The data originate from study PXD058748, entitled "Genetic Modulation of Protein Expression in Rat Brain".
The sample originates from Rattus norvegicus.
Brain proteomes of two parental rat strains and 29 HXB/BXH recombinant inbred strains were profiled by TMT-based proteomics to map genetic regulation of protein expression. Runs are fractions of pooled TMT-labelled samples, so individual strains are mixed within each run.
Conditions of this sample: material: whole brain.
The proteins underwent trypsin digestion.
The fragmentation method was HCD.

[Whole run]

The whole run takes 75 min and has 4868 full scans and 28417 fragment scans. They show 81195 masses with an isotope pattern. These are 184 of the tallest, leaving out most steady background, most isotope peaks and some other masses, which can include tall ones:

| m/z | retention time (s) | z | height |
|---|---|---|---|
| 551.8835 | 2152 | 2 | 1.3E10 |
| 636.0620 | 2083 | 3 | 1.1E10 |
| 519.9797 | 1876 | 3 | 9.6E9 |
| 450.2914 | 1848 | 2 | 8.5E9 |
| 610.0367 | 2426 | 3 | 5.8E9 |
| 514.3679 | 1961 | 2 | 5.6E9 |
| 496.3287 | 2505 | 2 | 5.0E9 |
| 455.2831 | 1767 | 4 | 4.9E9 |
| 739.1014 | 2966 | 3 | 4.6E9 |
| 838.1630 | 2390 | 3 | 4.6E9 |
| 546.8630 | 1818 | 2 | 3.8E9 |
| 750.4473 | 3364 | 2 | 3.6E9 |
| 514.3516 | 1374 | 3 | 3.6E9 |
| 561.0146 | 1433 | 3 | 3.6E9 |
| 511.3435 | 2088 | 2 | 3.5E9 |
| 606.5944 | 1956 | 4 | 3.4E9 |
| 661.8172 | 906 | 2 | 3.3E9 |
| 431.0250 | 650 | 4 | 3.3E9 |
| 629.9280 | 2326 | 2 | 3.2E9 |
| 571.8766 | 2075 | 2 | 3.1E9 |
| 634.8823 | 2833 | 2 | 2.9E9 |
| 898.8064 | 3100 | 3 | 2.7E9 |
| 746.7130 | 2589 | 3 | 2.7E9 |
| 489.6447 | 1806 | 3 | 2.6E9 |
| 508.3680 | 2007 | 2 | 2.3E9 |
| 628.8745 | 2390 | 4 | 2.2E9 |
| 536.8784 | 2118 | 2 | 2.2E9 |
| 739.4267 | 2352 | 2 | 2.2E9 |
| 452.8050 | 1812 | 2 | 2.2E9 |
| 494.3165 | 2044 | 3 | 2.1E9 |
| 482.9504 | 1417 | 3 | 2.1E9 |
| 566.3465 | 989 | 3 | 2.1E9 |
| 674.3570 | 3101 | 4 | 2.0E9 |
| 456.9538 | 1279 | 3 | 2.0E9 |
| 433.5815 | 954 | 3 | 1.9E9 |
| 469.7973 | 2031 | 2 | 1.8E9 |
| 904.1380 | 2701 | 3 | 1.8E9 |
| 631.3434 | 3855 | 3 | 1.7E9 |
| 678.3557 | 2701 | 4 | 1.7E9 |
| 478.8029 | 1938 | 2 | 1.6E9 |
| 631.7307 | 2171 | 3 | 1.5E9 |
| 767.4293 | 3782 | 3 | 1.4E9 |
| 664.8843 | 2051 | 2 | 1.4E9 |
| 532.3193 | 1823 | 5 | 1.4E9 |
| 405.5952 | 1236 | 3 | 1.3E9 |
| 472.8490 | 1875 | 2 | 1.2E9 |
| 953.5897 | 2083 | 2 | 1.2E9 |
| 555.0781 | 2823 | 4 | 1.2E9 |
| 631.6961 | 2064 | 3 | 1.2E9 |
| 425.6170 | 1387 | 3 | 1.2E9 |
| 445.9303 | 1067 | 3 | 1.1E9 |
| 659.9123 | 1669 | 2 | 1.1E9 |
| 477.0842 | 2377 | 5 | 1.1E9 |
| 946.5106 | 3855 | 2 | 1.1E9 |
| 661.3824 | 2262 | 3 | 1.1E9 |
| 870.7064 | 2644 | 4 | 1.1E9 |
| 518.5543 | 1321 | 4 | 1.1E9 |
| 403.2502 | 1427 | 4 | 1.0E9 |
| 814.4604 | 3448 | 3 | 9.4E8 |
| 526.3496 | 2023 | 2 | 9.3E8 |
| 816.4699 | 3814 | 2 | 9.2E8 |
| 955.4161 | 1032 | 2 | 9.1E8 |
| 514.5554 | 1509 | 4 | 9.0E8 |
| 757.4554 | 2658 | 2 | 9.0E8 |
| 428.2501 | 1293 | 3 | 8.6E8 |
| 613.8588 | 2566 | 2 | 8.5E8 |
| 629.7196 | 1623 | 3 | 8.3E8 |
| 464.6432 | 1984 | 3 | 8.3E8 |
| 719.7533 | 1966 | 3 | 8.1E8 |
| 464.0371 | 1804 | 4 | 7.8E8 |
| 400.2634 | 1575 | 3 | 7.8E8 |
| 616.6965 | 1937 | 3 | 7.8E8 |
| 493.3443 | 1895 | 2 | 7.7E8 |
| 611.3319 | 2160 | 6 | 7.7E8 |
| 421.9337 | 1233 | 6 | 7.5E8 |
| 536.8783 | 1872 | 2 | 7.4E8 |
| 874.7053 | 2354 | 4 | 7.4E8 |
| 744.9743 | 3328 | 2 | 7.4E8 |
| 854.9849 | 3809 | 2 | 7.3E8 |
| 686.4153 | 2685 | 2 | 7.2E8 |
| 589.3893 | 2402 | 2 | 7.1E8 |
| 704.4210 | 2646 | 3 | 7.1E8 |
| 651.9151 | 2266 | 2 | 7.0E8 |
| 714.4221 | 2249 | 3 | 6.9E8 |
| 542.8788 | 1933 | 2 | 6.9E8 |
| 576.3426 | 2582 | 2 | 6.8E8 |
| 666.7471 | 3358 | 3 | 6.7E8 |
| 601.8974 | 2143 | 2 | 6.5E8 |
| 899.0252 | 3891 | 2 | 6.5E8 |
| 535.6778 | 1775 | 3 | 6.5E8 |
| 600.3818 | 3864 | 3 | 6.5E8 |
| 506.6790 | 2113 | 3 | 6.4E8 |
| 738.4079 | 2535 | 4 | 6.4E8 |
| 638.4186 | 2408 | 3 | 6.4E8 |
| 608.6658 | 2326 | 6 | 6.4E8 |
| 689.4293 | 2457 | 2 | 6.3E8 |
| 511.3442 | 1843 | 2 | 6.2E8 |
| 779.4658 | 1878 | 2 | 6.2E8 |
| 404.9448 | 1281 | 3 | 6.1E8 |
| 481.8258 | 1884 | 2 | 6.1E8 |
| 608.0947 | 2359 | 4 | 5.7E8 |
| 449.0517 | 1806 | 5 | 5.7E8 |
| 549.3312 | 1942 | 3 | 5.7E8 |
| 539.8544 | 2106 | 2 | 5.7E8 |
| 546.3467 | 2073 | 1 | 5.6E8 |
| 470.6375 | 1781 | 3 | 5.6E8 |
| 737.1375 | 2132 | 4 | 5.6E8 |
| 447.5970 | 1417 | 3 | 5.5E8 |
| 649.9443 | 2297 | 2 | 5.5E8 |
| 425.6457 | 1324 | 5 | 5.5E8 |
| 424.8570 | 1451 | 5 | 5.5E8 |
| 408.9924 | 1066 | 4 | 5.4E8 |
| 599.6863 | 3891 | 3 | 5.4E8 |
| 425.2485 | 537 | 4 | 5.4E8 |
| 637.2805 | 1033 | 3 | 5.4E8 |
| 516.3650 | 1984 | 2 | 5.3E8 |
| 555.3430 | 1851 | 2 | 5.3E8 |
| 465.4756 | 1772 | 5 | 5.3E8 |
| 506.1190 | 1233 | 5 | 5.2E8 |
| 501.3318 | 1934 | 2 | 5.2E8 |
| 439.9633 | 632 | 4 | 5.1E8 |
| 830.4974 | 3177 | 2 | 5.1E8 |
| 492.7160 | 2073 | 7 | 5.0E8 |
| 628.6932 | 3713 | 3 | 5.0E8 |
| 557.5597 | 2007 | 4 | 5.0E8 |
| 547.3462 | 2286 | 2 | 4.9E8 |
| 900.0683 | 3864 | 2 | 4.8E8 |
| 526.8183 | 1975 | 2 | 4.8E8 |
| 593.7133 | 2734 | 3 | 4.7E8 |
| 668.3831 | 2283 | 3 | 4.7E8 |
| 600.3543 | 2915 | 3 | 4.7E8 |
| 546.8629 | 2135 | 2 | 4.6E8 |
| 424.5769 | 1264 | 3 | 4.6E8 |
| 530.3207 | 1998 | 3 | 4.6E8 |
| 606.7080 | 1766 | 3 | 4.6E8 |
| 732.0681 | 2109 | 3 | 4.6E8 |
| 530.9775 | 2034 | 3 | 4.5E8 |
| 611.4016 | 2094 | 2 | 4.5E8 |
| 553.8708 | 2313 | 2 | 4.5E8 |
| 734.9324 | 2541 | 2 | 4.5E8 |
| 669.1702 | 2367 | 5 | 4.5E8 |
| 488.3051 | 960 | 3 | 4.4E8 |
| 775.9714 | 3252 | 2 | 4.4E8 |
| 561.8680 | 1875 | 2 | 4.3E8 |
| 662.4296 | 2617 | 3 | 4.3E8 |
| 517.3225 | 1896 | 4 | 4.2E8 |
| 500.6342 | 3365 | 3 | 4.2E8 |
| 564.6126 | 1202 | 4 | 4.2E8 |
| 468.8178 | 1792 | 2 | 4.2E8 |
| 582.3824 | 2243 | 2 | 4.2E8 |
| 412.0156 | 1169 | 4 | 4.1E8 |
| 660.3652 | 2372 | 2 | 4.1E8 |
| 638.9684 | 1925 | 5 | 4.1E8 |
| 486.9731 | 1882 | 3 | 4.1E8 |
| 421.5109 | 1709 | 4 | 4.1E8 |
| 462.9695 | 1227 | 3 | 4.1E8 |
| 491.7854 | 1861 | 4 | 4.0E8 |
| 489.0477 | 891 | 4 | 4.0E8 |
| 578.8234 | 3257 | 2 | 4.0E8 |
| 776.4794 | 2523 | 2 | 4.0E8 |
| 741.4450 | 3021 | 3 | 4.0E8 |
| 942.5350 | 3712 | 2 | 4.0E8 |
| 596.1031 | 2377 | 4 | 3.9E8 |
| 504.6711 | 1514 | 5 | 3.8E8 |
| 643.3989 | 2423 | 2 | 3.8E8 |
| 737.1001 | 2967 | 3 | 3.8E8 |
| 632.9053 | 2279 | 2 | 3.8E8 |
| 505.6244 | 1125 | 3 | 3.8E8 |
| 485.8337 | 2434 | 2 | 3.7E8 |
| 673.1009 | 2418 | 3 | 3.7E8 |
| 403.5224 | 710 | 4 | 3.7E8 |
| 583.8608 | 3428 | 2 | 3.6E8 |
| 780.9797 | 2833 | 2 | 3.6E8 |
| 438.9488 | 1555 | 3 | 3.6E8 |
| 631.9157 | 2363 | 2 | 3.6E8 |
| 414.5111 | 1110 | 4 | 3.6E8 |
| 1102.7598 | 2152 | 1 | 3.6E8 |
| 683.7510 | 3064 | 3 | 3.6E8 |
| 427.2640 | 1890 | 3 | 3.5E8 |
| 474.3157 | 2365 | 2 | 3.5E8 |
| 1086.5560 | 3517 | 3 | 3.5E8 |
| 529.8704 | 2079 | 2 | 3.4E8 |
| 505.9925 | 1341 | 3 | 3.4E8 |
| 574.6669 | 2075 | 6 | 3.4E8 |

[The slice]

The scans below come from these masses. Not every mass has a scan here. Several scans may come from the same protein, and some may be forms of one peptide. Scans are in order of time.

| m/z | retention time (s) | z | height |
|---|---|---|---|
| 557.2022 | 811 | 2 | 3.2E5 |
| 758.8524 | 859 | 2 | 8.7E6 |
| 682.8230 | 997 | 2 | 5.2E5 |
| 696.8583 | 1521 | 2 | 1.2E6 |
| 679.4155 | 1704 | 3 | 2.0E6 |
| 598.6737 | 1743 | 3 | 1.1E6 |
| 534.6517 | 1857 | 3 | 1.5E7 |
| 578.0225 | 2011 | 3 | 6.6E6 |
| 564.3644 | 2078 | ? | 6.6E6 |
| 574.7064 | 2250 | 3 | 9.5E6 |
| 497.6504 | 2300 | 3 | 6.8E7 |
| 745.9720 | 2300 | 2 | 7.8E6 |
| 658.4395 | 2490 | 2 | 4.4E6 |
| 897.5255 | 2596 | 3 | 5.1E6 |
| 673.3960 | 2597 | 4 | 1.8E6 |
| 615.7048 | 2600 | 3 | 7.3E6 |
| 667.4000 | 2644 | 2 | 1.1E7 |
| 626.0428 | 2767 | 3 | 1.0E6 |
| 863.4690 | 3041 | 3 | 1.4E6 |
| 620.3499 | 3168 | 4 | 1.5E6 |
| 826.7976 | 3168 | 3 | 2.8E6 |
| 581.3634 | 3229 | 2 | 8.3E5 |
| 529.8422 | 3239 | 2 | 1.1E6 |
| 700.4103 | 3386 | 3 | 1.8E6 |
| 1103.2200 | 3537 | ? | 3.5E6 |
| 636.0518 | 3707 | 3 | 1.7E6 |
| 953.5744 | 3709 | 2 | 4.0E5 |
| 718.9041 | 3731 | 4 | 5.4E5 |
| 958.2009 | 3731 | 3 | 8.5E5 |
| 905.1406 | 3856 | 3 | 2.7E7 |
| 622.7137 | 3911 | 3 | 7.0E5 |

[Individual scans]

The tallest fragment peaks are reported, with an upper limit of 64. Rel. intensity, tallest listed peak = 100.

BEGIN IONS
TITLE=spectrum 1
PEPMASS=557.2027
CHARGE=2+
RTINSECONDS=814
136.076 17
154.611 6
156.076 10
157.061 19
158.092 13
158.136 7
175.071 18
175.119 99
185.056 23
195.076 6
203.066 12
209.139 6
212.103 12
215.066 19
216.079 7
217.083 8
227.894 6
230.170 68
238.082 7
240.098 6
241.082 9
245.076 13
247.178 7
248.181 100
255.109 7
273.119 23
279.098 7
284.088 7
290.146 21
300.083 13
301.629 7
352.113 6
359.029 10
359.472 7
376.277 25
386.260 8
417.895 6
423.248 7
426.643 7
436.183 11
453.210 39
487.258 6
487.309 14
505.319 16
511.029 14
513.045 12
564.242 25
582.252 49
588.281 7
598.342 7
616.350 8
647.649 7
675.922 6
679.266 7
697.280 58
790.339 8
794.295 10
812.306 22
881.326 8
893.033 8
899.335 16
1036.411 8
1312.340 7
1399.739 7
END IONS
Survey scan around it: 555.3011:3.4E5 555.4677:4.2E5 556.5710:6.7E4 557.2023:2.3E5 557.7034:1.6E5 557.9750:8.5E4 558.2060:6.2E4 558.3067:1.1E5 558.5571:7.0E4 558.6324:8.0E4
Top hit: (ac)-GDSDDEYDR - 0.99
What each peak is: Imm-Y (136.076) | y1-NH3 (158.092) | int(DS-CO) (175.071) | y1 (175.119) | int(DS-H2O) (185.056) | int(DS) (203.066) | b2 (215.066) | int(DE-CO) (217.083) | int(DE) (245.076) | y2-NH3 (273.119) | int(YD) (279.098) | b3-H2O (284.088) | y2 (290.146) | y3-NH3 (436.183) | y3 (453.210) | y4-H2O (564.242) | y4 (582.252) | y5-H2O (679.266) | y5 (697.280) | y6-H2O (794.295) | y6 (812.306) | y7-H2O (881.326) | y7 (899.335)

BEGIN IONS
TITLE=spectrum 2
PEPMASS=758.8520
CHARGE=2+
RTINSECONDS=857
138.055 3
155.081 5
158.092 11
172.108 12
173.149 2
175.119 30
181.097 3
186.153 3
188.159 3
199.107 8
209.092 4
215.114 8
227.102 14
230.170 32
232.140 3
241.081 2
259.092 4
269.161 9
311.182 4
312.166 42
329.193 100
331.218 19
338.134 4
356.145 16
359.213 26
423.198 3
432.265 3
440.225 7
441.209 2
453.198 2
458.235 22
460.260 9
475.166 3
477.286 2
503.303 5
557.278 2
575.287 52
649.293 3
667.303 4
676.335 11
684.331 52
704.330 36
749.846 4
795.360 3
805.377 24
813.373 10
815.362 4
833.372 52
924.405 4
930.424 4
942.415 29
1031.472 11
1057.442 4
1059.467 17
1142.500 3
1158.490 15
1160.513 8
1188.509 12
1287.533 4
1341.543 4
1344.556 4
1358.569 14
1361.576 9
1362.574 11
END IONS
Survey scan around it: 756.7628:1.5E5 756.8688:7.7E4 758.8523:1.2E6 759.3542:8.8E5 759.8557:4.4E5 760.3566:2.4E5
Top hit: (tmt)-ETDEEPEEPGR - 0.99
What each peak is: int(PG) (155.081) | y1-NH3 (158.092) | y1 (175.119) | int(EP-CO) (199.107) | int(EP-H2O) (209.092) | y2-NH3 (215.114) | int(EP) (227.102) | tag ion (230.170) | y2 (232.140) | int(EE-H2O) (241.081) | int(EE) (259.092) | y3-H2O (311.182) | y3-NH3 (312.166) | y3 (329.193) | a1 (331.218) | int(EEP-H2O) (338.134) | int(EEP) (356.145) | b1 (359.213) | a2 (432.265) | y4-H2O (440.225) | y4-NH3 (441.209) | int(PEEP) (453.198) | y4 (458.235) | b2 (460.260) | int(TDEE) (475.166) | b3-H2O (557.278) | b3 (575.287) | y6-NH3 (667.303) | a4 (676.335) | y6 (684.331) | b4 (704.330) | parent-H2O(2+) (749.846) | y7-H2O (795.360) | a5 (805.377) | y7 (813.373) | b5-H2O (815.362) | b5 (833.372) | y8-H2O (924.405) | b6 (930.424) | y8 (942.415) | a7 (1031.472) | y9 (1057.442) | b7 (1059.467) | y10 (1158.490) | a8 (1160.513) | b8 (1188.509)

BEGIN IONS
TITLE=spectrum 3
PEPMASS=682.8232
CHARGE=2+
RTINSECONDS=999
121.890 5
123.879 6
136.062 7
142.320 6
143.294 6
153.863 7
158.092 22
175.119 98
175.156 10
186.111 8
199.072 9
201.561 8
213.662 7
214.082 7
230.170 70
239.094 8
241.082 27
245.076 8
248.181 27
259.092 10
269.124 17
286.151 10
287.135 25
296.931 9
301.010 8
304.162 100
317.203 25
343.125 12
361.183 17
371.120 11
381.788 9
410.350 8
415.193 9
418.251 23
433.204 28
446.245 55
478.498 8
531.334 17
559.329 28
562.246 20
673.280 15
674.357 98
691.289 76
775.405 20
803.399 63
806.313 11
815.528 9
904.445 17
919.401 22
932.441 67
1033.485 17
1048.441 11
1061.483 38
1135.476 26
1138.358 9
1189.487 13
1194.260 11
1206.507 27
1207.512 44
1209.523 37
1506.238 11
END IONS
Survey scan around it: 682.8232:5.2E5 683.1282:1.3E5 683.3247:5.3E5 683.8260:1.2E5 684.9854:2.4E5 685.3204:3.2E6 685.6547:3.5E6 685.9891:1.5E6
Top hit: (tmt)-SELDEEEER - 0.99
What each peak is: y1-NH3 (158.092) | y1 (175.119) | tag ion (230.170) | int(EE-H2O) (241.082) | int(DE) (245.076) | int(EE) (259.092) | y2-H2O (286.151) | y2-NH3 (287.135) | y2 (304.162) | b1 (317.203) | y3-H2O (415.193) | a2 (418.251) | y3 (433.204) | b2 (446.245) | a3 (531.334) | b3 (559.329) | y4 (562.246) | y5-H2O (673.280) | b4 (674.357) | y5 (691.289) | a5 (775.405) | b5 (803.399) | y6 (806.313) | a6 (904.445) | y7 (919.401) | b6 (932.441) | a7 (1033.485) | y8 (1048.441) | b7 (1061.483)

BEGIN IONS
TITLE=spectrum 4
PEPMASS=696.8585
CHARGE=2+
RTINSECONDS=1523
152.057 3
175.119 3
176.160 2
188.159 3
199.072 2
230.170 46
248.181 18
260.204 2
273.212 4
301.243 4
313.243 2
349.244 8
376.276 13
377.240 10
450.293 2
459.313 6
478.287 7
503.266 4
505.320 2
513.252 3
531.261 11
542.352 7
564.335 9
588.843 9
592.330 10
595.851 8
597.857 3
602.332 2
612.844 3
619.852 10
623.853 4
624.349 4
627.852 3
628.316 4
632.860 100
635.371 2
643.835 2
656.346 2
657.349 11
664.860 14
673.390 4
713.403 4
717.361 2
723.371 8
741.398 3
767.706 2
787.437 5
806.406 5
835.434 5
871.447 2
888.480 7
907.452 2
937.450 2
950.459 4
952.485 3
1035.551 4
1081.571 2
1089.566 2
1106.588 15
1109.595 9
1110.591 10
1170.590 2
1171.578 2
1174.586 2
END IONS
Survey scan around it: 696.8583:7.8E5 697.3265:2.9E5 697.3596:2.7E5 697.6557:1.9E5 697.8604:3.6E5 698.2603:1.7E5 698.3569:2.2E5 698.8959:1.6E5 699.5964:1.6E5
Top hit: (tmt)-FTNMM(ox)M(ox)K(tmt) - 0.55
What each peak is: tag ion (230.170) | a1 (349.244) | y1 (376.276) | b1 (377.240) | a2 (450.293) | y2-CH4SO (459.313) | b2 (478.287) | a3 (564.335) | b3 (592.330) | parent-CH4SO(2+) (664.860) | b4 (723.371) | b5-CH4SO (806.406) | y6-CH4SO (952.485)

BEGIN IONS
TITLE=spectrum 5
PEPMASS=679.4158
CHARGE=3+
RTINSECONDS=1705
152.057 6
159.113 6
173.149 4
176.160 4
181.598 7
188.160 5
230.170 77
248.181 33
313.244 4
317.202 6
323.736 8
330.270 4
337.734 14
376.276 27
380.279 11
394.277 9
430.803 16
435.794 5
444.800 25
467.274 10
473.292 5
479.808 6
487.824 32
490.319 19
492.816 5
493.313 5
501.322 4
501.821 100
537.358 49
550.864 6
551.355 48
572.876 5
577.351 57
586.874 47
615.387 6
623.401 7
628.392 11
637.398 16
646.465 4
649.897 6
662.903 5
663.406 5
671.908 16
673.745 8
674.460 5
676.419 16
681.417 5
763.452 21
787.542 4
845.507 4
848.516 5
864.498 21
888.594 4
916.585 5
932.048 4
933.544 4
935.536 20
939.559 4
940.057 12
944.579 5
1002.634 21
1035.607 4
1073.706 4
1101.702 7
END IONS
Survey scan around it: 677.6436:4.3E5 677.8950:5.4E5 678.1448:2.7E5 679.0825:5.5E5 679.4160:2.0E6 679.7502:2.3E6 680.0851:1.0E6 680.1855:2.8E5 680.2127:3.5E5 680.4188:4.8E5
Top hit: (tmt)-SK(tmt)LTNVATSVSNK(tmt) - 0.99
What each peak is: tag ion (230.170) | b1 (317.202) | b2(2+) (337.734) | y1 (376.276) | b3(2+) (394.277) | b4-H2O(2+) (435.794) | b4(2+) (444.800) | y2-NH3 (473.292) | y2 (490.319) | b5-H2O(2+) (492.816) | b5-NH3(2+) (493.313) | b5(2+) (501.821) | b6(2+) (551.355) | y3 (577.351) | b7(2+) (586.874) | b8-H2O(2+) (628.392) | b8(2+) (637.398) | a2 (646.465) | b9-H2O(2+) (671.908) | parent-NH3(3+) (673.745) | b2 (674.460) | y4 (676.419) | y5 (763.452) | b3 (787.542) | y6 (864.498) | b4 (888.594) | y7 (935.536) | b5 (1002.634) | a6 (1073.706) | b6 (1101.702)

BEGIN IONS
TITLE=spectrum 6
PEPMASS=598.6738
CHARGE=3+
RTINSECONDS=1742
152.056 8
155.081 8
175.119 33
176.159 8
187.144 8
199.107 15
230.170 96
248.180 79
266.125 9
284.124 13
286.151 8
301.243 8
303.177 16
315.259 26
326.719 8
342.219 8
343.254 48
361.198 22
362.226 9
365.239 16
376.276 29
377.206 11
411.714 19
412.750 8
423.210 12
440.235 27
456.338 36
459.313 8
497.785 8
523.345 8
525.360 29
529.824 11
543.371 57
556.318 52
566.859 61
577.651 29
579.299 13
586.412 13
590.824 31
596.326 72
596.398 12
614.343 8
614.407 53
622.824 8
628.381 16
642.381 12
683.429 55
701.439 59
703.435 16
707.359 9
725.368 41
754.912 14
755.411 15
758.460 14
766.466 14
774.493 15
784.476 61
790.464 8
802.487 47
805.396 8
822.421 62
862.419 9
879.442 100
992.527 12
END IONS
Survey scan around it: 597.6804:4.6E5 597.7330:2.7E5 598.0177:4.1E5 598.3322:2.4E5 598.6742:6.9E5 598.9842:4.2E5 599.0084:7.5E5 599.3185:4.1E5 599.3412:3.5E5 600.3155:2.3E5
Top hit: (tmt)-ILSASTIGPEGVHQR - 0.99
What each peak is: int(GP) (155.081) | y1 (175.119) | tag ion (230.170) | int(HQ) (266.125) | int(GPE) (284.124) | y2-NH3 (286.151) | y2 (303.177) | a1 (315.259) | b1 (343.254) | y7(2+) (411.714) | y3-NH3 (423.210) | y3 (440.235) | b2 (456.338) | b3-H2O (525.360) | b3 (543.371) | y5-NH3 (579.299) | a4 (586.412) | y5 (596.326) | b4-H2O (596.398) | b4 (614.407) | b5-H2O (683.429) | b5 (701.439) | y6-H2O (707.359) | y6 (725.368) | a6 (774.493) | b6-H2O (784.476) | b6 (802.487) | y7-NH3 (805.396) | y7 (822.421) | y8-NH3 (862.419) | y8 (879.442) | y9 (992.527)

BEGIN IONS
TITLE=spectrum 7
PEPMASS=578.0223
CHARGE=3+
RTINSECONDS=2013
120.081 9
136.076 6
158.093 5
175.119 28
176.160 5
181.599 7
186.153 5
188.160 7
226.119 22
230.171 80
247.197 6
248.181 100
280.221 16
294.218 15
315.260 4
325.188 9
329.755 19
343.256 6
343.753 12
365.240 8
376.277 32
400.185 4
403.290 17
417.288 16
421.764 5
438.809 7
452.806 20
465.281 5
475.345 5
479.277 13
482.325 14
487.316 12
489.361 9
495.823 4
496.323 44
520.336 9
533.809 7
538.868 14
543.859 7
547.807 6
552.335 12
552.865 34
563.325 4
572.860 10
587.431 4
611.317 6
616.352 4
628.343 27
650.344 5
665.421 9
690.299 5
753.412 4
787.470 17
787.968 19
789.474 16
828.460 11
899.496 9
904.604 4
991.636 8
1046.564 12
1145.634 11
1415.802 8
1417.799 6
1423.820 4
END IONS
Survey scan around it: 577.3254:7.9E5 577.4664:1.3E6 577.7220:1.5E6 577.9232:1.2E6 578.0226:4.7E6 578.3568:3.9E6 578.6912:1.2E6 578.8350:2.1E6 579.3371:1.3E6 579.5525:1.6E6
Top hit: (tmt)-K(tmt)VFASLPQVER - 0.99
What each peak is: Imm-F (120.081) | y1-NH3 (158.093) | y1 (175.119) | tag ion (230.171) | b1(2+) (294.218) | int(PQV) (325.188) | b2(2+) (343.753) | b3(2+) (417.288) | b4(2+) (452.806) | b5-H2O(2+) (487.316) | b5(2+) (496.323) | b6-H2O(2+) (543.859) | b6(2+) (552.865) | b1 (587.431) | y5-NH3 (611.317) | y5 (628.343) | b8(2+) (665.421) | y7 (828.460) | y8 (899.496) | b4 (904.604) | b5 (991.636) | y9 (1046.564) | y10 (1145.634)

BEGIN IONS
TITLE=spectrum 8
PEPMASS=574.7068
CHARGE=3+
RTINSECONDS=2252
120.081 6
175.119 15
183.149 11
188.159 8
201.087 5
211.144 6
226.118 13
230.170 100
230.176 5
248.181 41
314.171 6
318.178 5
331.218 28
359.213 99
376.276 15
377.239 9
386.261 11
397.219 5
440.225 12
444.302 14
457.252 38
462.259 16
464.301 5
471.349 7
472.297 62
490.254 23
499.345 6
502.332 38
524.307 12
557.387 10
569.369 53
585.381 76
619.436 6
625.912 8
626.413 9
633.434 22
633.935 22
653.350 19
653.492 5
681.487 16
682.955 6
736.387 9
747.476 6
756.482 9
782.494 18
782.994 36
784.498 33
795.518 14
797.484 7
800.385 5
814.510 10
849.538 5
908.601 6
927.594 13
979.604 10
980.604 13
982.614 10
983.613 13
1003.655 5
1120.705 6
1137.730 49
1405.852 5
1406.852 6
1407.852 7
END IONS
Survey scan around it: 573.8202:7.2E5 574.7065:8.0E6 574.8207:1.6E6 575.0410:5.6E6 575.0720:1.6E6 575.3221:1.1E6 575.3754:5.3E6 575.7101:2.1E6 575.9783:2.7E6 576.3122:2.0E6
Top hit: (tmt)-ELLPIIK(tmt)PQGR - 0.99
What each peak is: y1 (175.119) | int(LP-CO) (183.149) | int(LP) (211.144) | int(PQ) (226.118) | tag ion (230.170) | a1 (331.218) | b1 (359.213) | y4-NH3 (440.225) | a2 (444.302) | y4 (457.252) | y6(2+) (464.301) | int(IK(tmt)) (471.349) | b2 (472.297) | a3 (557.387) | y8(2+) (569.369) | b3 (585.381) | y9(2+) (625.912) | y9(2+) 13C (626.413) | b7(2+) (633.434) | b7(2+) 13C (633.935) | int(PIIK(tmt)) (681.487) | b5 (795.518) | y5-NH3 (797.484) | y5 (814.510) | b6 (908.601) | y6 (927.594) | y8-NH3 (1120.705) | y8 (1137.730)

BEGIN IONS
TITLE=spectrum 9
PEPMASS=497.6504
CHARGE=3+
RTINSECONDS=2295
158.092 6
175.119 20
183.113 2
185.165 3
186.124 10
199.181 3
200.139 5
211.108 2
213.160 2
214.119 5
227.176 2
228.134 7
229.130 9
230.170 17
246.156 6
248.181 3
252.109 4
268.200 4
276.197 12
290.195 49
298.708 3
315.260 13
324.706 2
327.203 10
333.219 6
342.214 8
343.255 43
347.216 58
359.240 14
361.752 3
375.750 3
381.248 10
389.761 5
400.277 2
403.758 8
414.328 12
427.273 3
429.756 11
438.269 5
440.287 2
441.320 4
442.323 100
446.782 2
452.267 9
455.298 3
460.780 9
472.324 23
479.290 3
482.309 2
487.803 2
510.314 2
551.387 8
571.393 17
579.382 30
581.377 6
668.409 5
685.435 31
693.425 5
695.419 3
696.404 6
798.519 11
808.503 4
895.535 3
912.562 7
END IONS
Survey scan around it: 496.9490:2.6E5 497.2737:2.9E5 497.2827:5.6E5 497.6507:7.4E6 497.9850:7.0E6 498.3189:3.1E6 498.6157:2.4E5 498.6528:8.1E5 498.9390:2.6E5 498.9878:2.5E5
Top hit: (tmt)-LVHNLNVILAR - 0.99
What each peak is: y1-NH3 (158.092) | y1 (175.119) | int(VI-CO) (185.165) | int(NV-CO) (186.124) | int(IL-CO) (199.181) | int(NL-CO) (200.139) | int(VI) (213.160) | int(NV) (214.119) | int(IL) (227.176) | int(NL) (228.134) | y2-NH3 (229.130) | tag ion (230.170) | y2 (246.156) | int(HN) (252.109) | b3(2+) (290.195) | a1 (315.260) | int(LNV) (327.203) | y3-NH3 (342.214) | b1 (343.255) | b4(2+) (347.216) | y3 (359.240) | b5(2+) (403.758) | a2 (414.328) | int(LNVI) (440.287) | b2 (442.323) | b6-NH3(2+) (452.267) | y4-NH3 (455.298) | b6(2+) (460.780) | y4 (472.324) | b7(2+) (510.314) | a3 (551.387) | y5 (571.393) | b3 (579.382) | y6-NH3 (668.409) | y6 (685.435) | b4 (693.425) | y7 (798.519) | y8-NH3 (895.535) | y8 (912.562)

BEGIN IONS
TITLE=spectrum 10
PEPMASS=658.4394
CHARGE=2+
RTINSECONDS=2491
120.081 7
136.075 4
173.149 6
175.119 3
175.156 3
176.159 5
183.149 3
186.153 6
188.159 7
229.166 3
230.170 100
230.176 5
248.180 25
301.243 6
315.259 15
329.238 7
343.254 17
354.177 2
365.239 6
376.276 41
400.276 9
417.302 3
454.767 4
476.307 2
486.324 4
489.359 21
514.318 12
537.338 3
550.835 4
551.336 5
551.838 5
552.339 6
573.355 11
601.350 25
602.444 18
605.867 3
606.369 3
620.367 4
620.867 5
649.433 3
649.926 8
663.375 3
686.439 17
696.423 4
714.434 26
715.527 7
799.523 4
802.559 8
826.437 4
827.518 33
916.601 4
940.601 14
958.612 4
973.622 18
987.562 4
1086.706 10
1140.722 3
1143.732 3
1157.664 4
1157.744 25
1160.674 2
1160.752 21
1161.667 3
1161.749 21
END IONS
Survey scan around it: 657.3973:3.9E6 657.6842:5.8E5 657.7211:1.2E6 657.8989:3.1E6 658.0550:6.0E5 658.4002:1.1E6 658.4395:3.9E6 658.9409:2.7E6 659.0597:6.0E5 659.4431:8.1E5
Top hit: (tmt)-LGNSLLLK(tmt) - 0.99
What each peak is: tag ion (230.170) | a1 (315.259) | b1 (343.254) | y1 (376.276) | b2 (400.276) | a3 (486.324) | y2 (489.359) | b3 (514.318) | a4 (573.355) | b4 (601.350) | y3 (602.444) | parent-H2O(2+) (649.433) | parent-NH3(2+) (649.926) | a5 (686.439) | b5-H2O (696.423) | b5 (714.434) | y4 (715.527) | a6 (799.523) | y5 (802.559) | b6 (827.518) | y6 (916.601) | b7 (940.601) | y7 (973.622)

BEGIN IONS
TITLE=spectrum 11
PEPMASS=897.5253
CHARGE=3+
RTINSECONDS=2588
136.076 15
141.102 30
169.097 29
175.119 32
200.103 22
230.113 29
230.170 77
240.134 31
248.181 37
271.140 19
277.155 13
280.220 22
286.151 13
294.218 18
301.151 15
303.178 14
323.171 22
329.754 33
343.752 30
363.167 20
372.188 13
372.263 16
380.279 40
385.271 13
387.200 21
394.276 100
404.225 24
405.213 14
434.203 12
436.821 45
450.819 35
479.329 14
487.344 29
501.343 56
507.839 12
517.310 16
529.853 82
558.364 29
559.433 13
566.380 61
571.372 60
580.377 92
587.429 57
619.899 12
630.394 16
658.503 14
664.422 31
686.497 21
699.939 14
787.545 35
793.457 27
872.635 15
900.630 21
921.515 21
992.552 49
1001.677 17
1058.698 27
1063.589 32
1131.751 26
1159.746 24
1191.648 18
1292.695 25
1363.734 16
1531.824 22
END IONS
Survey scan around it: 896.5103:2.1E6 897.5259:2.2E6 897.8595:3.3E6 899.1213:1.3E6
Top hit: (tmt)-K(tmt)VTITGTPAATQAAQYLITQR - 0.99
What each peak is: Imm-Y (136.076) | int(PA-CO) (141.102) | int(PA) (169.097) | y1 (175.119) | int(QA) (200.103) | int(TQ) (230.113) | tag ion (230.170) | int(PAA) (240.134) | int(QAA) (271.140) | int(YL) (277.155) | y2-NH3 (286.151) | b1(2+) (294.218) | int(ATQ) (301.151) | y2 (303.178) | b2(2+) (343.752) | int(AQY) (363.167) | int(AATQ) (372.188) | b3-H2O(2+) (385.271) | y3-NH3 (387.200) | b3(2+) (394.276) | y3 (404.225) | int(QYL) (405.213) | int(AAQY) (434.203) | b4(2+) (450.819) | b5(2+) (501.343) | y4 (517.310) | b6(2+) (529.853) | a1 (559.433) | b7-H2O(2+) (571.372) | b7(2+) (580.377) | b1 (587.429) | b8-H2O(2+) (619.899) | y5 (630.394) | a2 (658.503) | b9(2+) (664.422) | b2 (686.497) | b10(2+) (699.939) | b3 (787.545) | y6 (793.457) | a4 (872.635) | b4 (900.630) | y7 (921.515) | y8 (992.552) | b5 (1001.677) | b6 (1058.698) | y9 (1063.589) | a7 (1131.751) | b7 (1159.746) | y10 (1191.648) | y11 (1292.695) | y12 (1363.734) | y14 (1531.824)

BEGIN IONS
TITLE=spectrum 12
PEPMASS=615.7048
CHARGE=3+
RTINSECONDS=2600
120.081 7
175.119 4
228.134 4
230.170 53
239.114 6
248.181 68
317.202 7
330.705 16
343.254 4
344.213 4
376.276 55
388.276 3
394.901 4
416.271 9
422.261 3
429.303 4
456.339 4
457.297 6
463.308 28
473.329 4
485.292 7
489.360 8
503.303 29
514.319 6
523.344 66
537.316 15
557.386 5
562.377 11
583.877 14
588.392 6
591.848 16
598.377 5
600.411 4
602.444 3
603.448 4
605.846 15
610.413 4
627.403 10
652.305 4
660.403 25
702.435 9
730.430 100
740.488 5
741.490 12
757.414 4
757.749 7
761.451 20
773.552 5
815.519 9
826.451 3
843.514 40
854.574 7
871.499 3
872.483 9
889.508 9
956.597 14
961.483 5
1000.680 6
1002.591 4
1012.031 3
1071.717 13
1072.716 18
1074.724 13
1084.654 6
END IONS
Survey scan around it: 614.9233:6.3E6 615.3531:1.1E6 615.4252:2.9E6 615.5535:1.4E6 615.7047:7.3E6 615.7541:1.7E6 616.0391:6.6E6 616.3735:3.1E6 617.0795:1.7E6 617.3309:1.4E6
Top hit: (tmt)-SVSLNLLQTHFK(tmt) - 0.99
What each peak is: Imm-F (120.081) | int(LN) (228.134) | tag ion (230.170) | int(TH) (239.114) | b1 (317.202) | y3(2+) (330.705) | y1 (376.276) | a2 (388.276) | b2 (416.271) | b3-H2O (485.292) | b3 (503.303) | y2 (523.344) | b4-H2O (598.377) | y3 (660.403) | a5 (702.435) | b5 (730.430) | y4 (761.451) | a6 (815.519) | b6 (843.514) | y5-H2O (871.499) | y5-NH3 (872.483) | y5 (889.508) | b7 (956.597) | y6 (1002.591) | b8 (1084.654)
Apparently also in the isolation window: (tmt)-GGLGLILK(tmt), charge 2, m/z 614.92; its peaks: b2 (344.213) | b3 (457.297) | y2 (489.360) | b4 (514.319) | y3 (602.444) | b5 (627.403) | b6 (740.488)

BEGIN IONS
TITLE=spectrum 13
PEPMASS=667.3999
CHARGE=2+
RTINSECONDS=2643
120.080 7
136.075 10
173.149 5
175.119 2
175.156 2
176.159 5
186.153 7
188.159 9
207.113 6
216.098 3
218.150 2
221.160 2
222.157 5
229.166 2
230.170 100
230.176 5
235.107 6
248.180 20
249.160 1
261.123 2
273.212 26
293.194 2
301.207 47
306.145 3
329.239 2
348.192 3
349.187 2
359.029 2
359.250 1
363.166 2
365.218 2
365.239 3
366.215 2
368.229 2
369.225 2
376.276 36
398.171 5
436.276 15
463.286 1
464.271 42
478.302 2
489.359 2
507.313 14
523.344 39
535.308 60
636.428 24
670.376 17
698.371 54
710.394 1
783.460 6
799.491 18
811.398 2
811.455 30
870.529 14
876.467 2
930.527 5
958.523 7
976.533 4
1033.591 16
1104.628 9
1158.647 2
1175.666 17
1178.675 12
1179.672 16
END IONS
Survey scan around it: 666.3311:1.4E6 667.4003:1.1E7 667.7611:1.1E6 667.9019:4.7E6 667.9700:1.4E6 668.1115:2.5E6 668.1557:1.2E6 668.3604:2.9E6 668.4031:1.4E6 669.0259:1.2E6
Top hit: (tmt)-AYAYLFK(tmt) - 0.99
What each peak is: Imm-F (120.080) | Imm-Y (136.075) | int(YA-CO) (207.113) | tag ion (230.170) | int(YA) (235.107) | a1 (273.212) | b1 (301.207) | int(AYL) (348.192) | y1-NH3 (359.250) | y1 (376.276) | int(YAY) (398.171) | a2 (436.276) | b2 (464.271) | a3 (507.313) | y2 (523.344) | b3 (535.308) | y3 (636.428) | a4 (670.376) | b4 (698.371) | a5 (783.460) | y4 (799.491) | b5 (811.455) | y5 (870.529) | a6 (930.527) | b6 (958.523) | y6 (1033.591)

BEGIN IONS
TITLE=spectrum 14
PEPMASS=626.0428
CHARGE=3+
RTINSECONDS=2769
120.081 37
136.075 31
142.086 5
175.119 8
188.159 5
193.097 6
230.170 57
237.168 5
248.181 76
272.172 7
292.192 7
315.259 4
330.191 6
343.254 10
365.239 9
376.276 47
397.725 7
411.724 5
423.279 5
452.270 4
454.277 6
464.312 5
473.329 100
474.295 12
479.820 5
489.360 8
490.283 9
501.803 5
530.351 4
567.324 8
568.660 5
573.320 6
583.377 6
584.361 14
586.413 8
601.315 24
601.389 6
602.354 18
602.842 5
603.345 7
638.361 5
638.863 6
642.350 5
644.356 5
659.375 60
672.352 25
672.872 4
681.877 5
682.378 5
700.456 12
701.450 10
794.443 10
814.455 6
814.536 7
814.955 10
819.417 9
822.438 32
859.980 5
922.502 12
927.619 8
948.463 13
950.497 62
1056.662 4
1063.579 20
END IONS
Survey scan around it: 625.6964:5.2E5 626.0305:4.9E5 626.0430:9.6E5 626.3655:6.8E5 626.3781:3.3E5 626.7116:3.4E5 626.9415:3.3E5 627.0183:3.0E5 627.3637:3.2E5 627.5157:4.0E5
Top hit: (tmt)-LMQGYQIIVQPK(tmt) - 0.99
What each peak is: Imm-Y (136.075) | tag ion (230.170) | y2(2+) (237.168) | a1 (315.259) | b1 (343.254) | y1 (376.276) | y2 (473.329) | b2 (474.295) | y3-H2O (583.377) | y3-NH3 (584.361) | y3 (601.389) | b3 (602.354) | b4-NH3 (642.350) | b4 (659.375) | y4 (700.456) | a5 (794.443) | b5 (822.438) | a6 (922.502) | b6 (950.497) | b7 (1063.579)

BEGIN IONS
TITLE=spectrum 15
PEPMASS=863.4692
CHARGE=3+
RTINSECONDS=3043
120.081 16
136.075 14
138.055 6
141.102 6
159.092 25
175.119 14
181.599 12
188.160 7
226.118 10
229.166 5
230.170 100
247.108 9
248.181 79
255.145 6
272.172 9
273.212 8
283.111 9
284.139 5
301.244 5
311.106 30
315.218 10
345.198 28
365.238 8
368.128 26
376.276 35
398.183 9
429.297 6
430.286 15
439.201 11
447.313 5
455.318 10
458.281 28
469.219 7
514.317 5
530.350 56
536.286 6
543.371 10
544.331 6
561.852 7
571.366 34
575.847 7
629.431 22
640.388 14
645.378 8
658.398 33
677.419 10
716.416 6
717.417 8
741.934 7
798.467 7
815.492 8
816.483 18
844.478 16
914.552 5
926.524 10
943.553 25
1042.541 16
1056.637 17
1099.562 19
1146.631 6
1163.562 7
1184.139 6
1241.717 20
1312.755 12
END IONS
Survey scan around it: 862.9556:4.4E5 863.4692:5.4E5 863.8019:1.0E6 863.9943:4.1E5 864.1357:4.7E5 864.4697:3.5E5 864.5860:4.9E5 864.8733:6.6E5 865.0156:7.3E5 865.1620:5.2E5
Top hit: (tmt)-DLLSWM(ox)DGIAGQIGAADK(tmt)PR - 0.99
What each peak is: Imm-W (159.092) | y1 (175.119) | tag ion (230.170) | y2-NH3 (255.145) | y2 (272.172) | y3(2+) (315.218) | b1 (345.198) | a2 (430.286) | b2 (458.281) | a3 (543.371) | int(ADK(tmt)) (544.331) | b3 (571.366) | y3 (629.431) | b4-H2O (640.388) | b4 (658.398) | y13(2+) (741.934) | y5-NH3 (798.467) | y5 (815.492) | a5 (816.483) | b5 (844.478) | y7-NH3 (926.524) | y7 (943.553) | b7-CH4SO (1042.541) | y8 (1056.637) | b8-CH4SO (1099.562) | b8 (1163.562) | y10 (1241.717) | y11 (1312.755)

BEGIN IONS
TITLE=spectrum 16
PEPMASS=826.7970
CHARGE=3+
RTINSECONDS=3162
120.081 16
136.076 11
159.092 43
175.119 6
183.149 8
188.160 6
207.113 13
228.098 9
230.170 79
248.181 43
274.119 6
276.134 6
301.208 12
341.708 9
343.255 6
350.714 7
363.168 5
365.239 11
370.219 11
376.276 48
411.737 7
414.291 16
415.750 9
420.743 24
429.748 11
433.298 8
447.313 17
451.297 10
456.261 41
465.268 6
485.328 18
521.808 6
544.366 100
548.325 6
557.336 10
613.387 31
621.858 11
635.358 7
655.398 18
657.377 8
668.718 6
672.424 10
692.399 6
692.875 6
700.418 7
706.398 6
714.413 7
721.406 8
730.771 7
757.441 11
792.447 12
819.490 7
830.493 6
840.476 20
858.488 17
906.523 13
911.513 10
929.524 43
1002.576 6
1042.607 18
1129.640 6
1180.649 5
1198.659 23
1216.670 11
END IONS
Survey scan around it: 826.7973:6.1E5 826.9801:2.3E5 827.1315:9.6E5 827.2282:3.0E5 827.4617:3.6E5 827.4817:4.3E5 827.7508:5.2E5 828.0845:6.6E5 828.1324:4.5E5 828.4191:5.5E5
Top hit: (tmt)-AIAQSGTALSSWAVSFQPAK(tmt) - 0.99
What each peak is: Imm-F (120.081) | Imm-W (159.092) | tag ion (230.170) | int(SW) (274.119) | int(FQ) (276.134) | b1 (301.208) | int(SFQ) (363.168) | y1 (376.276) | b2 (414.291) | y2 (447.313) | b3 (485.328) | y3 (544.366) | b4 (613.387) | y4-NH3 (655.398) | y4 (672.424) | b5 (700.418) | b6 (757.441) | y5 (819.490) | a7 (830.493) | b7-H2O (840.476) | b7 (858.488) | y6 (906.523) | b8-H2O (911.513) | b8 (929.524) | b9 (1042.607) | b10 (1129.640) | b11-H2O (1198.659) | b11 (1216.670)

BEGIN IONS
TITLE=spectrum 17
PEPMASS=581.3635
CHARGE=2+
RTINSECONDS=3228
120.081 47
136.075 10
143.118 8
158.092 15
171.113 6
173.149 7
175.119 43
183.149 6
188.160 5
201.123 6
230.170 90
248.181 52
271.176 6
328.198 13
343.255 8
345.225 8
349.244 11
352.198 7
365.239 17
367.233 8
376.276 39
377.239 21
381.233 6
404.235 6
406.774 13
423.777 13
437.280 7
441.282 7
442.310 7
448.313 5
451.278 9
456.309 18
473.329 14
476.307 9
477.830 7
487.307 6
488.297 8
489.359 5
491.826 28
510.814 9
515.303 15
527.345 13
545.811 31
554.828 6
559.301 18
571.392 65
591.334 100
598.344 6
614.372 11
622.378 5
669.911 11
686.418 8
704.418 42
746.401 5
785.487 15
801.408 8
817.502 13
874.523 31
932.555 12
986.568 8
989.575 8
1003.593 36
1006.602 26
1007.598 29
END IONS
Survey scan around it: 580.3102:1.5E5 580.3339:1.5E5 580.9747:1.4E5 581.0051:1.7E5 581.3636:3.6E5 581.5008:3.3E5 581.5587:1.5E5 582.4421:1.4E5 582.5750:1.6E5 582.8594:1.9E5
Top hit: (tmt)-FVDILGLR - 0.99
What each peak is: Imm-F (120.081) | int(LG-CO) (143.118) | y1-NH3 (158.092) | int(LG) (171.113) | y1 (175.119) | tag ion (230.170) | y2-NH3 (271.176) | y3-NH3 (328.198) | y3 (345.225) | a1 (349.244) | b1 (377.239) | y4-NH3 (441.282) | a2 (448.313) | b2 (476.307) | y5 (571.392) | b3 (591.334) | y6 (686.418) | b4 (704.418) | y7 (785.487) | b5 (817.502) | b6 (874.523)

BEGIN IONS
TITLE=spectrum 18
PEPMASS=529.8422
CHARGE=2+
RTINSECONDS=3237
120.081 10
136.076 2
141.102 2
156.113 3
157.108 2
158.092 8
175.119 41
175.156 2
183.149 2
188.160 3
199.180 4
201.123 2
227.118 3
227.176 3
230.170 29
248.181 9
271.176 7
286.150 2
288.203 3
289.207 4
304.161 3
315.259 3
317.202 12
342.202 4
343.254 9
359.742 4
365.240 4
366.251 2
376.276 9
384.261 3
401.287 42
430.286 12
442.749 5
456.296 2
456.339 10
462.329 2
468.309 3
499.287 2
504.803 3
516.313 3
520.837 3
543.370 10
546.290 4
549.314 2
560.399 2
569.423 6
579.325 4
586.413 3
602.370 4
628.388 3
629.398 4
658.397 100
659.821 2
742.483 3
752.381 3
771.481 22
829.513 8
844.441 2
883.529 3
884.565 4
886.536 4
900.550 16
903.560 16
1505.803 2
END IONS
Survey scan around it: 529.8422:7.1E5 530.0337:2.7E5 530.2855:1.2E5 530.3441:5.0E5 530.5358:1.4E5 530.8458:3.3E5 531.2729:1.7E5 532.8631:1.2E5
Top hit: (tmt)-SLLDLIR - 0.50; (tmt)-SILDLLR - 0.50
The sequence fits with Ile and with Leu.
What each peak is (first sequence): y1-H2O (157.108) | y1-NH3 (158.092) | y1 (175.119) | int(LL-CO) (199.180) | int(LL) (227.176) | tag ion (230.170) | y2-NH3 (271.176) | y2 (288.203) | a1 (289.207) | b1 (317.202) | int(LLD) (342.202) | y3-NH3 (384.261) | y3 (401.287) | b2 (430.286) | y4-NH3 (499.287) | y4 (516.313) | parent-H2O(2+) (520.837) | b3 (543.370) | y5 (629.398) | b4 (658.397) | y6 (742.483) | b5 (771.481) | b6 (884.565)

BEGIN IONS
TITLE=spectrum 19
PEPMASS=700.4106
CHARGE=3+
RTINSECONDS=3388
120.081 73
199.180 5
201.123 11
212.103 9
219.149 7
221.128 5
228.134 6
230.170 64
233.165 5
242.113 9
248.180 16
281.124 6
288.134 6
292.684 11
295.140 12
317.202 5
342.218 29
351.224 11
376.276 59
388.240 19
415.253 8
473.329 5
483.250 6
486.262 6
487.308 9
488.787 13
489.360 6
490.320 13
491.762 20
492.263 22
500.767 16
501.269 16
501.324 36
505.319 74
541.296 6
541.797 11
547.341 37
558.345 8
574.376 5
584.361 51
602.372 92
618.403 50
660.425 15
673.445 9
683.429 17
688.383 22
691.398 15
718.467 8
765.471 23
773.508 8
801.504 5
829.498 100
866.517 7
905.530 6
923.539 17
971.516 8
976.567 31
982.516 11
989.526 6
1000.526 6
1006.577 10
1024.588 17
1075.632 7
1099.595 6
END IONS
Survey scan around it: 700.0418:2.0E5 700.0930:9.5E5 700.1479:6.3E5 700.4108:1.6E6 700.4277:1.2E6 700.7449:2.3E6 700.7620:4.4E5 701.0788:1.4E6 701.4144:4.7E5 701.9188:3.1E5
Top hit: (tmt)-SALTVQFVTGTFIEK(tmt) - 0.99
What each peak is: Imm-F (120.081) | int(TV) (201.123) | int(VQ) (228.134) | tag ion (230.170) | b1 (317.202) | y1 (376.276) | b2 (388.240) | a3 (473.329) | y2-H2O (487.308) | b3 (501.324) | y2 (505.319) | a4 (574.376) | b4-H2O (584.361) | b4 (602.372) | y3 (618.403) | b5-H2O (683.429) | y4 (765.471) | a6 (801.504) | b6 (829.498) | y5 (866.517) | y6-H2O (905.530) | y6 (923.539) | b7 (976.567) | y7-H2O (1006.577) | y7 (1024.588) | b8 (1075.632)

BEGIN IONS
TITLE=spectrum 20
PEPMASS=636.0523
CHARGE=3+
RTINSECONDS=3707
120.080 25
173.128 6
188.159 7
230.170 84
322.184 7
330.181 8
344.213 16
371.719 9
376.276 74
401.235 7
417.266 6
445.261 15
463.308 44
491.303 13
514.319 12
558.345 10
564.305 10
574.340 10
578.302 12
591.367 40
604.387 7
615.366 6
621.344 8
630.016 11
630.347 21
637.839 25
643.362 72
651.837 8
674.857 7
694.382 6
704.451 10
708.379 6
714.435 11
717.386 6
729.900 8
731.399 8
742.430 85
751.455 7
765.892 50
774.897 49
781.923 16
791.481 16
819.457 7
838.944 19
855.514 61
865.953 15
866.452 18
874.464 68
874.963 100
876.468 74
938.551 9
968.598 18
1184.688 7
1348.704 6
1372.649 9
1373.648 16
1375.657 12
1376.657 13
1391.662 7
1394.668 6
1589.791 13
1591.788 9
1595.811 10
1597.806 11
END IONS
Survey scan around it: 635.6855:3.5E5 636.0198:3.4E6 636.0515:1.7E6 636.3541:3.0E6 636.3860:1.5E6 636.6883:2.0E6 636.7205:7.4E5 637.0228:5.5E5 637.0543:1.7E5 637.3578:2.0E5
Top hit: (tmt)-GNLEVLLFSIQSK(tmt) - 0.98
What each peak is: Imm-F (120.080) | tag ion (230.170) | y4-NH3(2+) (344.213) | y1 (376.276) | b2 (401.235) | y2 (463.308) | b3 (514.319) | y3-NH3 (574.340) | y3 (591.367) | a4 (615.366) | b4 (643.362) | y4 (704.451) | a5 (714.435) | b5 (742.430) | y5 (791.481) | b6 (855.514) | y6 (938.551) | b7 (968.598) | b9-H2O (1184.688)

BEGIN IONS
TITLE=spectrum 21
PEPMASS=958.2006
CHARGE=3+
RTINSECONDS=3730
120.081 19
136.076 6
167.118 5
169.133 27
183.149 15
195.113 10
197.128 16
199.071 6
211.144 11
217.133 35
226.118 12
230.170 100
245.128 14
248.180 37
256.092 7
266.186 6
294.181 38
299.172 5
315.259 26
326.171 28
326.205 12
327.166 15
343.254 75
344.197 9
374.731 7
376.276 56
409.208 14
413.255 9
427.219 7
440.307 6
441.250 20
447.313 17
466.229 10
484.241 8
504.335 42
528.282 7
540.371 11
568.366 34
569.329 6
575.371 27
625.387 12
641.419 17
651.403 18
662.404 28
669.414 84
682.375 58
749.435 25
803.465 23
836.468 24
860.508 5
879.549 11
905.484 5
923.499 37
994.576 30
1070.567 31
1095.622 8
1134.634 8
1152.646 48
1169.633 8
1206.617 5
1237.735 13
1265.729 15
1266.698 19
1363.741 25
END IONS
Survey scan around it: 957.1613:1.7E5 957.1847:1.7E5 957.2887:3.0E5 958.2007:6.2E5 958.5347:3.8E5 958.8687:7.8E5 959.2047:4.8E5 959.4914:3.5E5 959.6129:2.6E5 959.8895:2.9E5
Top hit: (tmt)-LPQTPLDTGIPFPPVFSSSSAGAK(tmt) - 0.99
What each peak is: Imm-F (120.081) | int(PP-CO) (167.118) | int(PV-CO) (169.133) | int(PL-CO) (183.149) | int(PP) (195.113) | int(PV) (197.128) | int(PL) (211.144) | int(PF-CO) (217.133) | int(PQ) (226.118) | tag ion (230.170) | int(PF) (245.128) | int(PPV) (294.181) | a1 (315.259) | int(PLD) (326.171) | int(PQT) (327.166) | b1 (343.254) | int(PVF) (344.197) | y1 (376.276) | int(TPLD) (427.219) | b2 (440.307) | int(FPPV) (441.250) | y2 (447.313) | int(PLDTG) (484.241) | y3 (504.335) | int(PPVFS) (528.282) | a3 (540.371) | b3 (568.366) | y4 (575.371) | a4 (641.419) | b4-H2O (651.403) | y5 (662.404) | b4 (669.414) | y12(2+) (682.375) | y6 (749.435) | y7 (836.468) | b6 (879.549) | y8-H2O (905.484) | y8 (923.499) | b7 (994.576) | y9 (1070.567) | b8 (1095.622) | b9-H2O (1134.634) | b9 (1152.646) | y10 (1169.633) | a10 (1237.735) | b10 (1265.729) | y11 (1266.698) | y12 (1363.741)

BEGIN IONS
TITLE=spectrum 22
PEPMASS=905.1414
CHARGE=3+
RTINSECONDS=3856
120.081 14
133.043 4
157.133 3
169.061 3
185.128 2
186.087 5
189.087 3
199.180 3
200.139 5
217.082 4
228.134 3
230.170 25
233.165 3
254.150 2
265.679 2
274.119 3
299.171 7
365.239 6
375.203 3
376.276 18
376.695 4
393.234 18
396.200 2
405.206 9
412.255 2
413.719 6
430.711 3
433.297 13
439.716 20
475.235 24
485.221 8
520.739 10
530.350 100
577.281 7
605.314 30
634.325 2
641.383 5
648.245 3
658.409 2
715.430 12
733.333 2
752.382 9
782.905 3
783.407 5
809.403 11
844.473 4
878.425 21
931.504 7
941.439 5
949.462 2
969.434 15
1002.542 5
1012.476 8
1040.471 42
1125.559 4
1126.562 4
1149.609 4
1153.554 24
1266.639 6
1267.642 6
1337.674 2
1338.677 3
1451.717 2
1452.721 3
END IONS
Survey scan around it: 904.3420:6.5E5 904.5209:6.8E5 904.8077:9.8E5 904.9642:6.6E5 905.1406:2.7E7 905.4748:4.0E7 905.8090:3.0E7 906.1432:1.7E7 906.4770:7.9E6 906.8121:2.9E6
Top hit: (tmt)-YPDFGC(cam)ALLANLFASEGQPGK(tmt) - 0.99
What each peak is: Imm-F (120.081) | Imm-C(cam) (133.043) | int(AL-CO) (157.133) | int(AL) (185.128) | int(AN) (186.087) | int(SE-CO) (189.087) | int(NL-CO) (200.139) | int(SE) (217.082) | int(NL) (228.134) | tag ion (230.170) | y3(2+) (265.679) | int(LAN) (299.171) | a1 (365.239) | int(NLF) (375.203) | y1 (376.276) | b1 (393.234) | int(LLAN) (412.255) | y2 (433.297) | y3 (530.350) | b3 (605.314) | y4-NH3 (641.383) | int(PDFGC(cam)A) (648.245) | y4 (658.409) | y5 (715.430) | b4 (752.382) | b5 (809.403) | y6 (844.473) | y7 (931.504) | a6 (941.439) | b6 (969.434) | y8 (1002.542) | a7 (1012.476) | b7 (1040.471) | a8 (1125.559) | a8 13C (1126.562) | y9 (1149.609) | b8 (1153.554) | b9 (1266.639) | b9 13C (1267.642) | b10 (1337.674) | b10 13C (1338.677) | b11 (1451.717) | b11 13C (1452.721)

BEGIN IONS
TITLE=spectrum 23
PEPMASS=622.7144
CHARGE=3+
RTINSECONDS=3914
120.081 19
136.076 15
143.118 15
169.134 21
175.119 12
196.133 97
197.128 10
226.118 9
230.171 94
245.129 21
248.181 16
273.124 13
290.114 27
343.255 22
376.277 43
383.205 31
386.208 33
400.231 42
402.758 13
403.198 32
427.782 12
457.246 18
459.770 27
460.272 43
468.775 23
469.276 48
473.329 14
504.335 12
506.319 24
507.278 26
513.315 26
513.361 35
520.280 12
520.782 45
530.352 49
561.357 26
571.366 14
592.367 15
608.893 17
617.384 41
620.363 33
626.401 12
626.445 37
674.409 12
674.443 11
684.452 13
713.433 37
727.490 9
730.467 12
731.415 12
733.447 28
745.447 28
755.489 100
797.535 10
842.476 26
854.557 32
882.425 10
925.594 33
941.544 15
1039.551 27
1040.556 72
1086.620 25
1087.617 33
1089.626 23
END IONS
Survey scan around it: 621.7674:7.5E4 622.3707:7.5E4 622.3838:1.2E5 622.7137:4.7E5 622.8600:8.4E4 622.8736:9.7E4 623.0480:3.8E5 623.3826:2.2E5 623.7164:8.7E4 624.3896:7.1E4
Top hit: (tmt)-ILGIEVAVESLLPGAR - 0.99
What each peak is: y1 (175.119) | int(PGA) (226.118) | tag ion (230.171) | b1 (343.255) | y4-NH3 (383.205) | y4 (400.231) | y5 (513.315) | b3 (513.361) | y6 (626.401) | b4 (626.445) | y7 (713.433) | a5 (727.490) | b5 (755.489) | y8 (842.476) | b6 (854.557) | b7 (925.594) | y9 (941.544)

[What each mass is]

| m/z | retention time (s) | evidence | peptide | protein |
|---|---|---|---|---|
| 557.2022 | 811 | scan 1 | (ac)-GDSDDEYDR | Srrt |
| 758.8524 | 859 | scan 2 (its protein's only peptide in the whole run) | (tmt)-ETDEEPEEPGR | Bace1 (rests on one peptide) |
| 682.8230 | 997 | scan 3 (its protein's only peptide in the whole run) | (tmt)-SELDEEEER | Jdp2 (rests on one peptide) |
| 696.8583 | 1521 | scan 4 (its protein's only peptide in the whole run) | (tmt)-FTNMM(ox)M(ox)K(tmt) (uncertain) | Mrps7, if the peptide is right (rests on one peptide) |
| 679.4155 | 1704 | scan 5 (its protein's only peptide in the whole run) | (tmt)-SK(tmt)LTNVATSVSNK(tmt) | Slc32a1 (rests on one peptide) |
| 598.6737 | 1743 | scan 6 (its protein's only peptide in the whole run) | (tmt)-ILSASTIGPEGVHQR | Pakap (rests on one peptide) |
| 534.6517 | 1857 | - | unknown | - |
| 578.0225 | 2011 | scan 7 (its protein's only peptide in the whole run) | (tmt)-K(tmt)VFASLPQVER | Wdr1 (rests on one peptide) |
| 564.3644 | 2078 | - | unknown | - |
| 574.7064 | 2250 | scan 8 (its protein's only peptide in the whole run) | (tmt)-ELLPIIK(tmt)PQGR | Cbr1 (rests on one peptide) |
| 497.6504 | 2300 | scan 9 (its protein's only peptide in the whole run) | (tmt)-LVHNLNVILAR | Lrpap1 (rests on one peptide) |
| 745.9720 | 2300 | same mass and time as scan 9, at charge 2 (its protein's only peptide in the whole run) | (tmt)-LVHNLNVILAR | Lrpap1 (rests on one peptide) |
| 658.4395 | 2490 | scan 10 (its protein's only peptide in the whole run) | (tmt)-LGNSLLLK(tmt) | Cpsf1 (rests on one peptide) |
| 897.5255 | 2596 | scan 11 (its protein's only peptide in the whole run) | (tmt)-K(tmt)VTITGTPAATQAAQYLITQR | Nova1 (rests on one peptide) |
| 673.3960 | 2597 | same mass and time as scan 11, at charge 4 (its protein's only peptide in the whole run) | (tmt)-K(tmt)VTITGTPAATQAAQYLITQR | Nova1 (rests on one peptide) |
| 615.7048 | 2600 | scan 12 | (tmt)-SVSLNLLQTHFK(tmt) | Ddhd2 |
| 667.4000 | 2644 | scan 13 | (tmt)-AYAYLFK(tmt) | Rab2a |
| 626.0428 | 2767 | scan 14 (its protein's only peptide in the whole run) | (tmt)-LMQGYQIIVQPK(tmt) | Depdc5 (rests on one peptide) |
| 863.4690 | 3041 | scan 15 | (tmt)-DLLSWM(ox)DGIAGQIGAADK(tmt)PR | Sptbn4 |
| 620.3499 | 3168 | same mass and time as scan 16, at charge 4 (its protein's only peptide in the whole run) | (tmt)-AIAQSGTALSSWAVSFQPAK(tmt) | Nlgn1 (rests on one peptide) |
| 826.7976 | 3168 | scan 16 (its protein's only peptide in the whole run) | (tmt)-AIAQSGTALSSWAVSFQPAK(tmt) | Nlgn1 (rests on one peptide) |
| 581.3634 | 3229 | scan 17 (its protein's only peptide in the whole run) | (tmt)-FVDILGLR | Ctnnbl1 (rests on one peptide) |
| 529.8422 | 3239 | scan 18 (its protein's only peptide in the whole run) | (tmt)-SLLDLIR (I or L uncertain) | Zfyve26 (rests on one peptide) |
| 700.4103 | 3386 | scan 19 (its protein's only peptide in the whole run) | (tmt)-SALTVQFVTGTFIEK(tmt) | Rap2a (rests on one peptide) |
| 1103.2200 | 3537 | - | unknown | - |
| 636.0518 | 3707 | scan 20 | (tmt)-GNLEVLLFSIQSK(tmt) | Sptbn4 |
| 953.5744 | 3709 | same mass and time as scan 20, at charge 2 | (tmt)-GNLEVLLFSIQSK(tmt) | Sptbn4 |
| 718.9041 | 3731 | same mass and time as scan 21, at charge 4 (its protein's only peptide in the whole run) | (tmt)-LPQTPLDTGIPFPPVFSSSSAGAK(tmt) | Kdm3b (rests on one peptide) |
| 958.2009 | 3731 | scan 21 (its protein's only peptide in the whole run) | (tmt)-LPQTPLDTGIPFPPVFSSSSAGAK(tmt) | Kdm3b (rests on one peptide) |
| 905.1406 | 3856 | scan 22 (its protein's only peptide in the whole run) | (tmt)-YPDFGC(cam)ALLANLFASEGQPGK(tmt) | Ester hydrolase C11orf54 homolog (Q5U2Q3) (rests on one peptide) |
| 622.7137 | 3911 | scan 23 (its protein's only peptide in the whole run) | (tmt)-ILGIEVAVESLLPGAR | Jcad (rests on one peptide) |

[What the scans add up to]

- Scans 15 and 20: 2 peptides of Spectrin, beta, non-erythrocytic 4 (Sptbn4, A0A0G2K677). These scans cover residues 416-428 and 1997-2016 of its 2609 residues.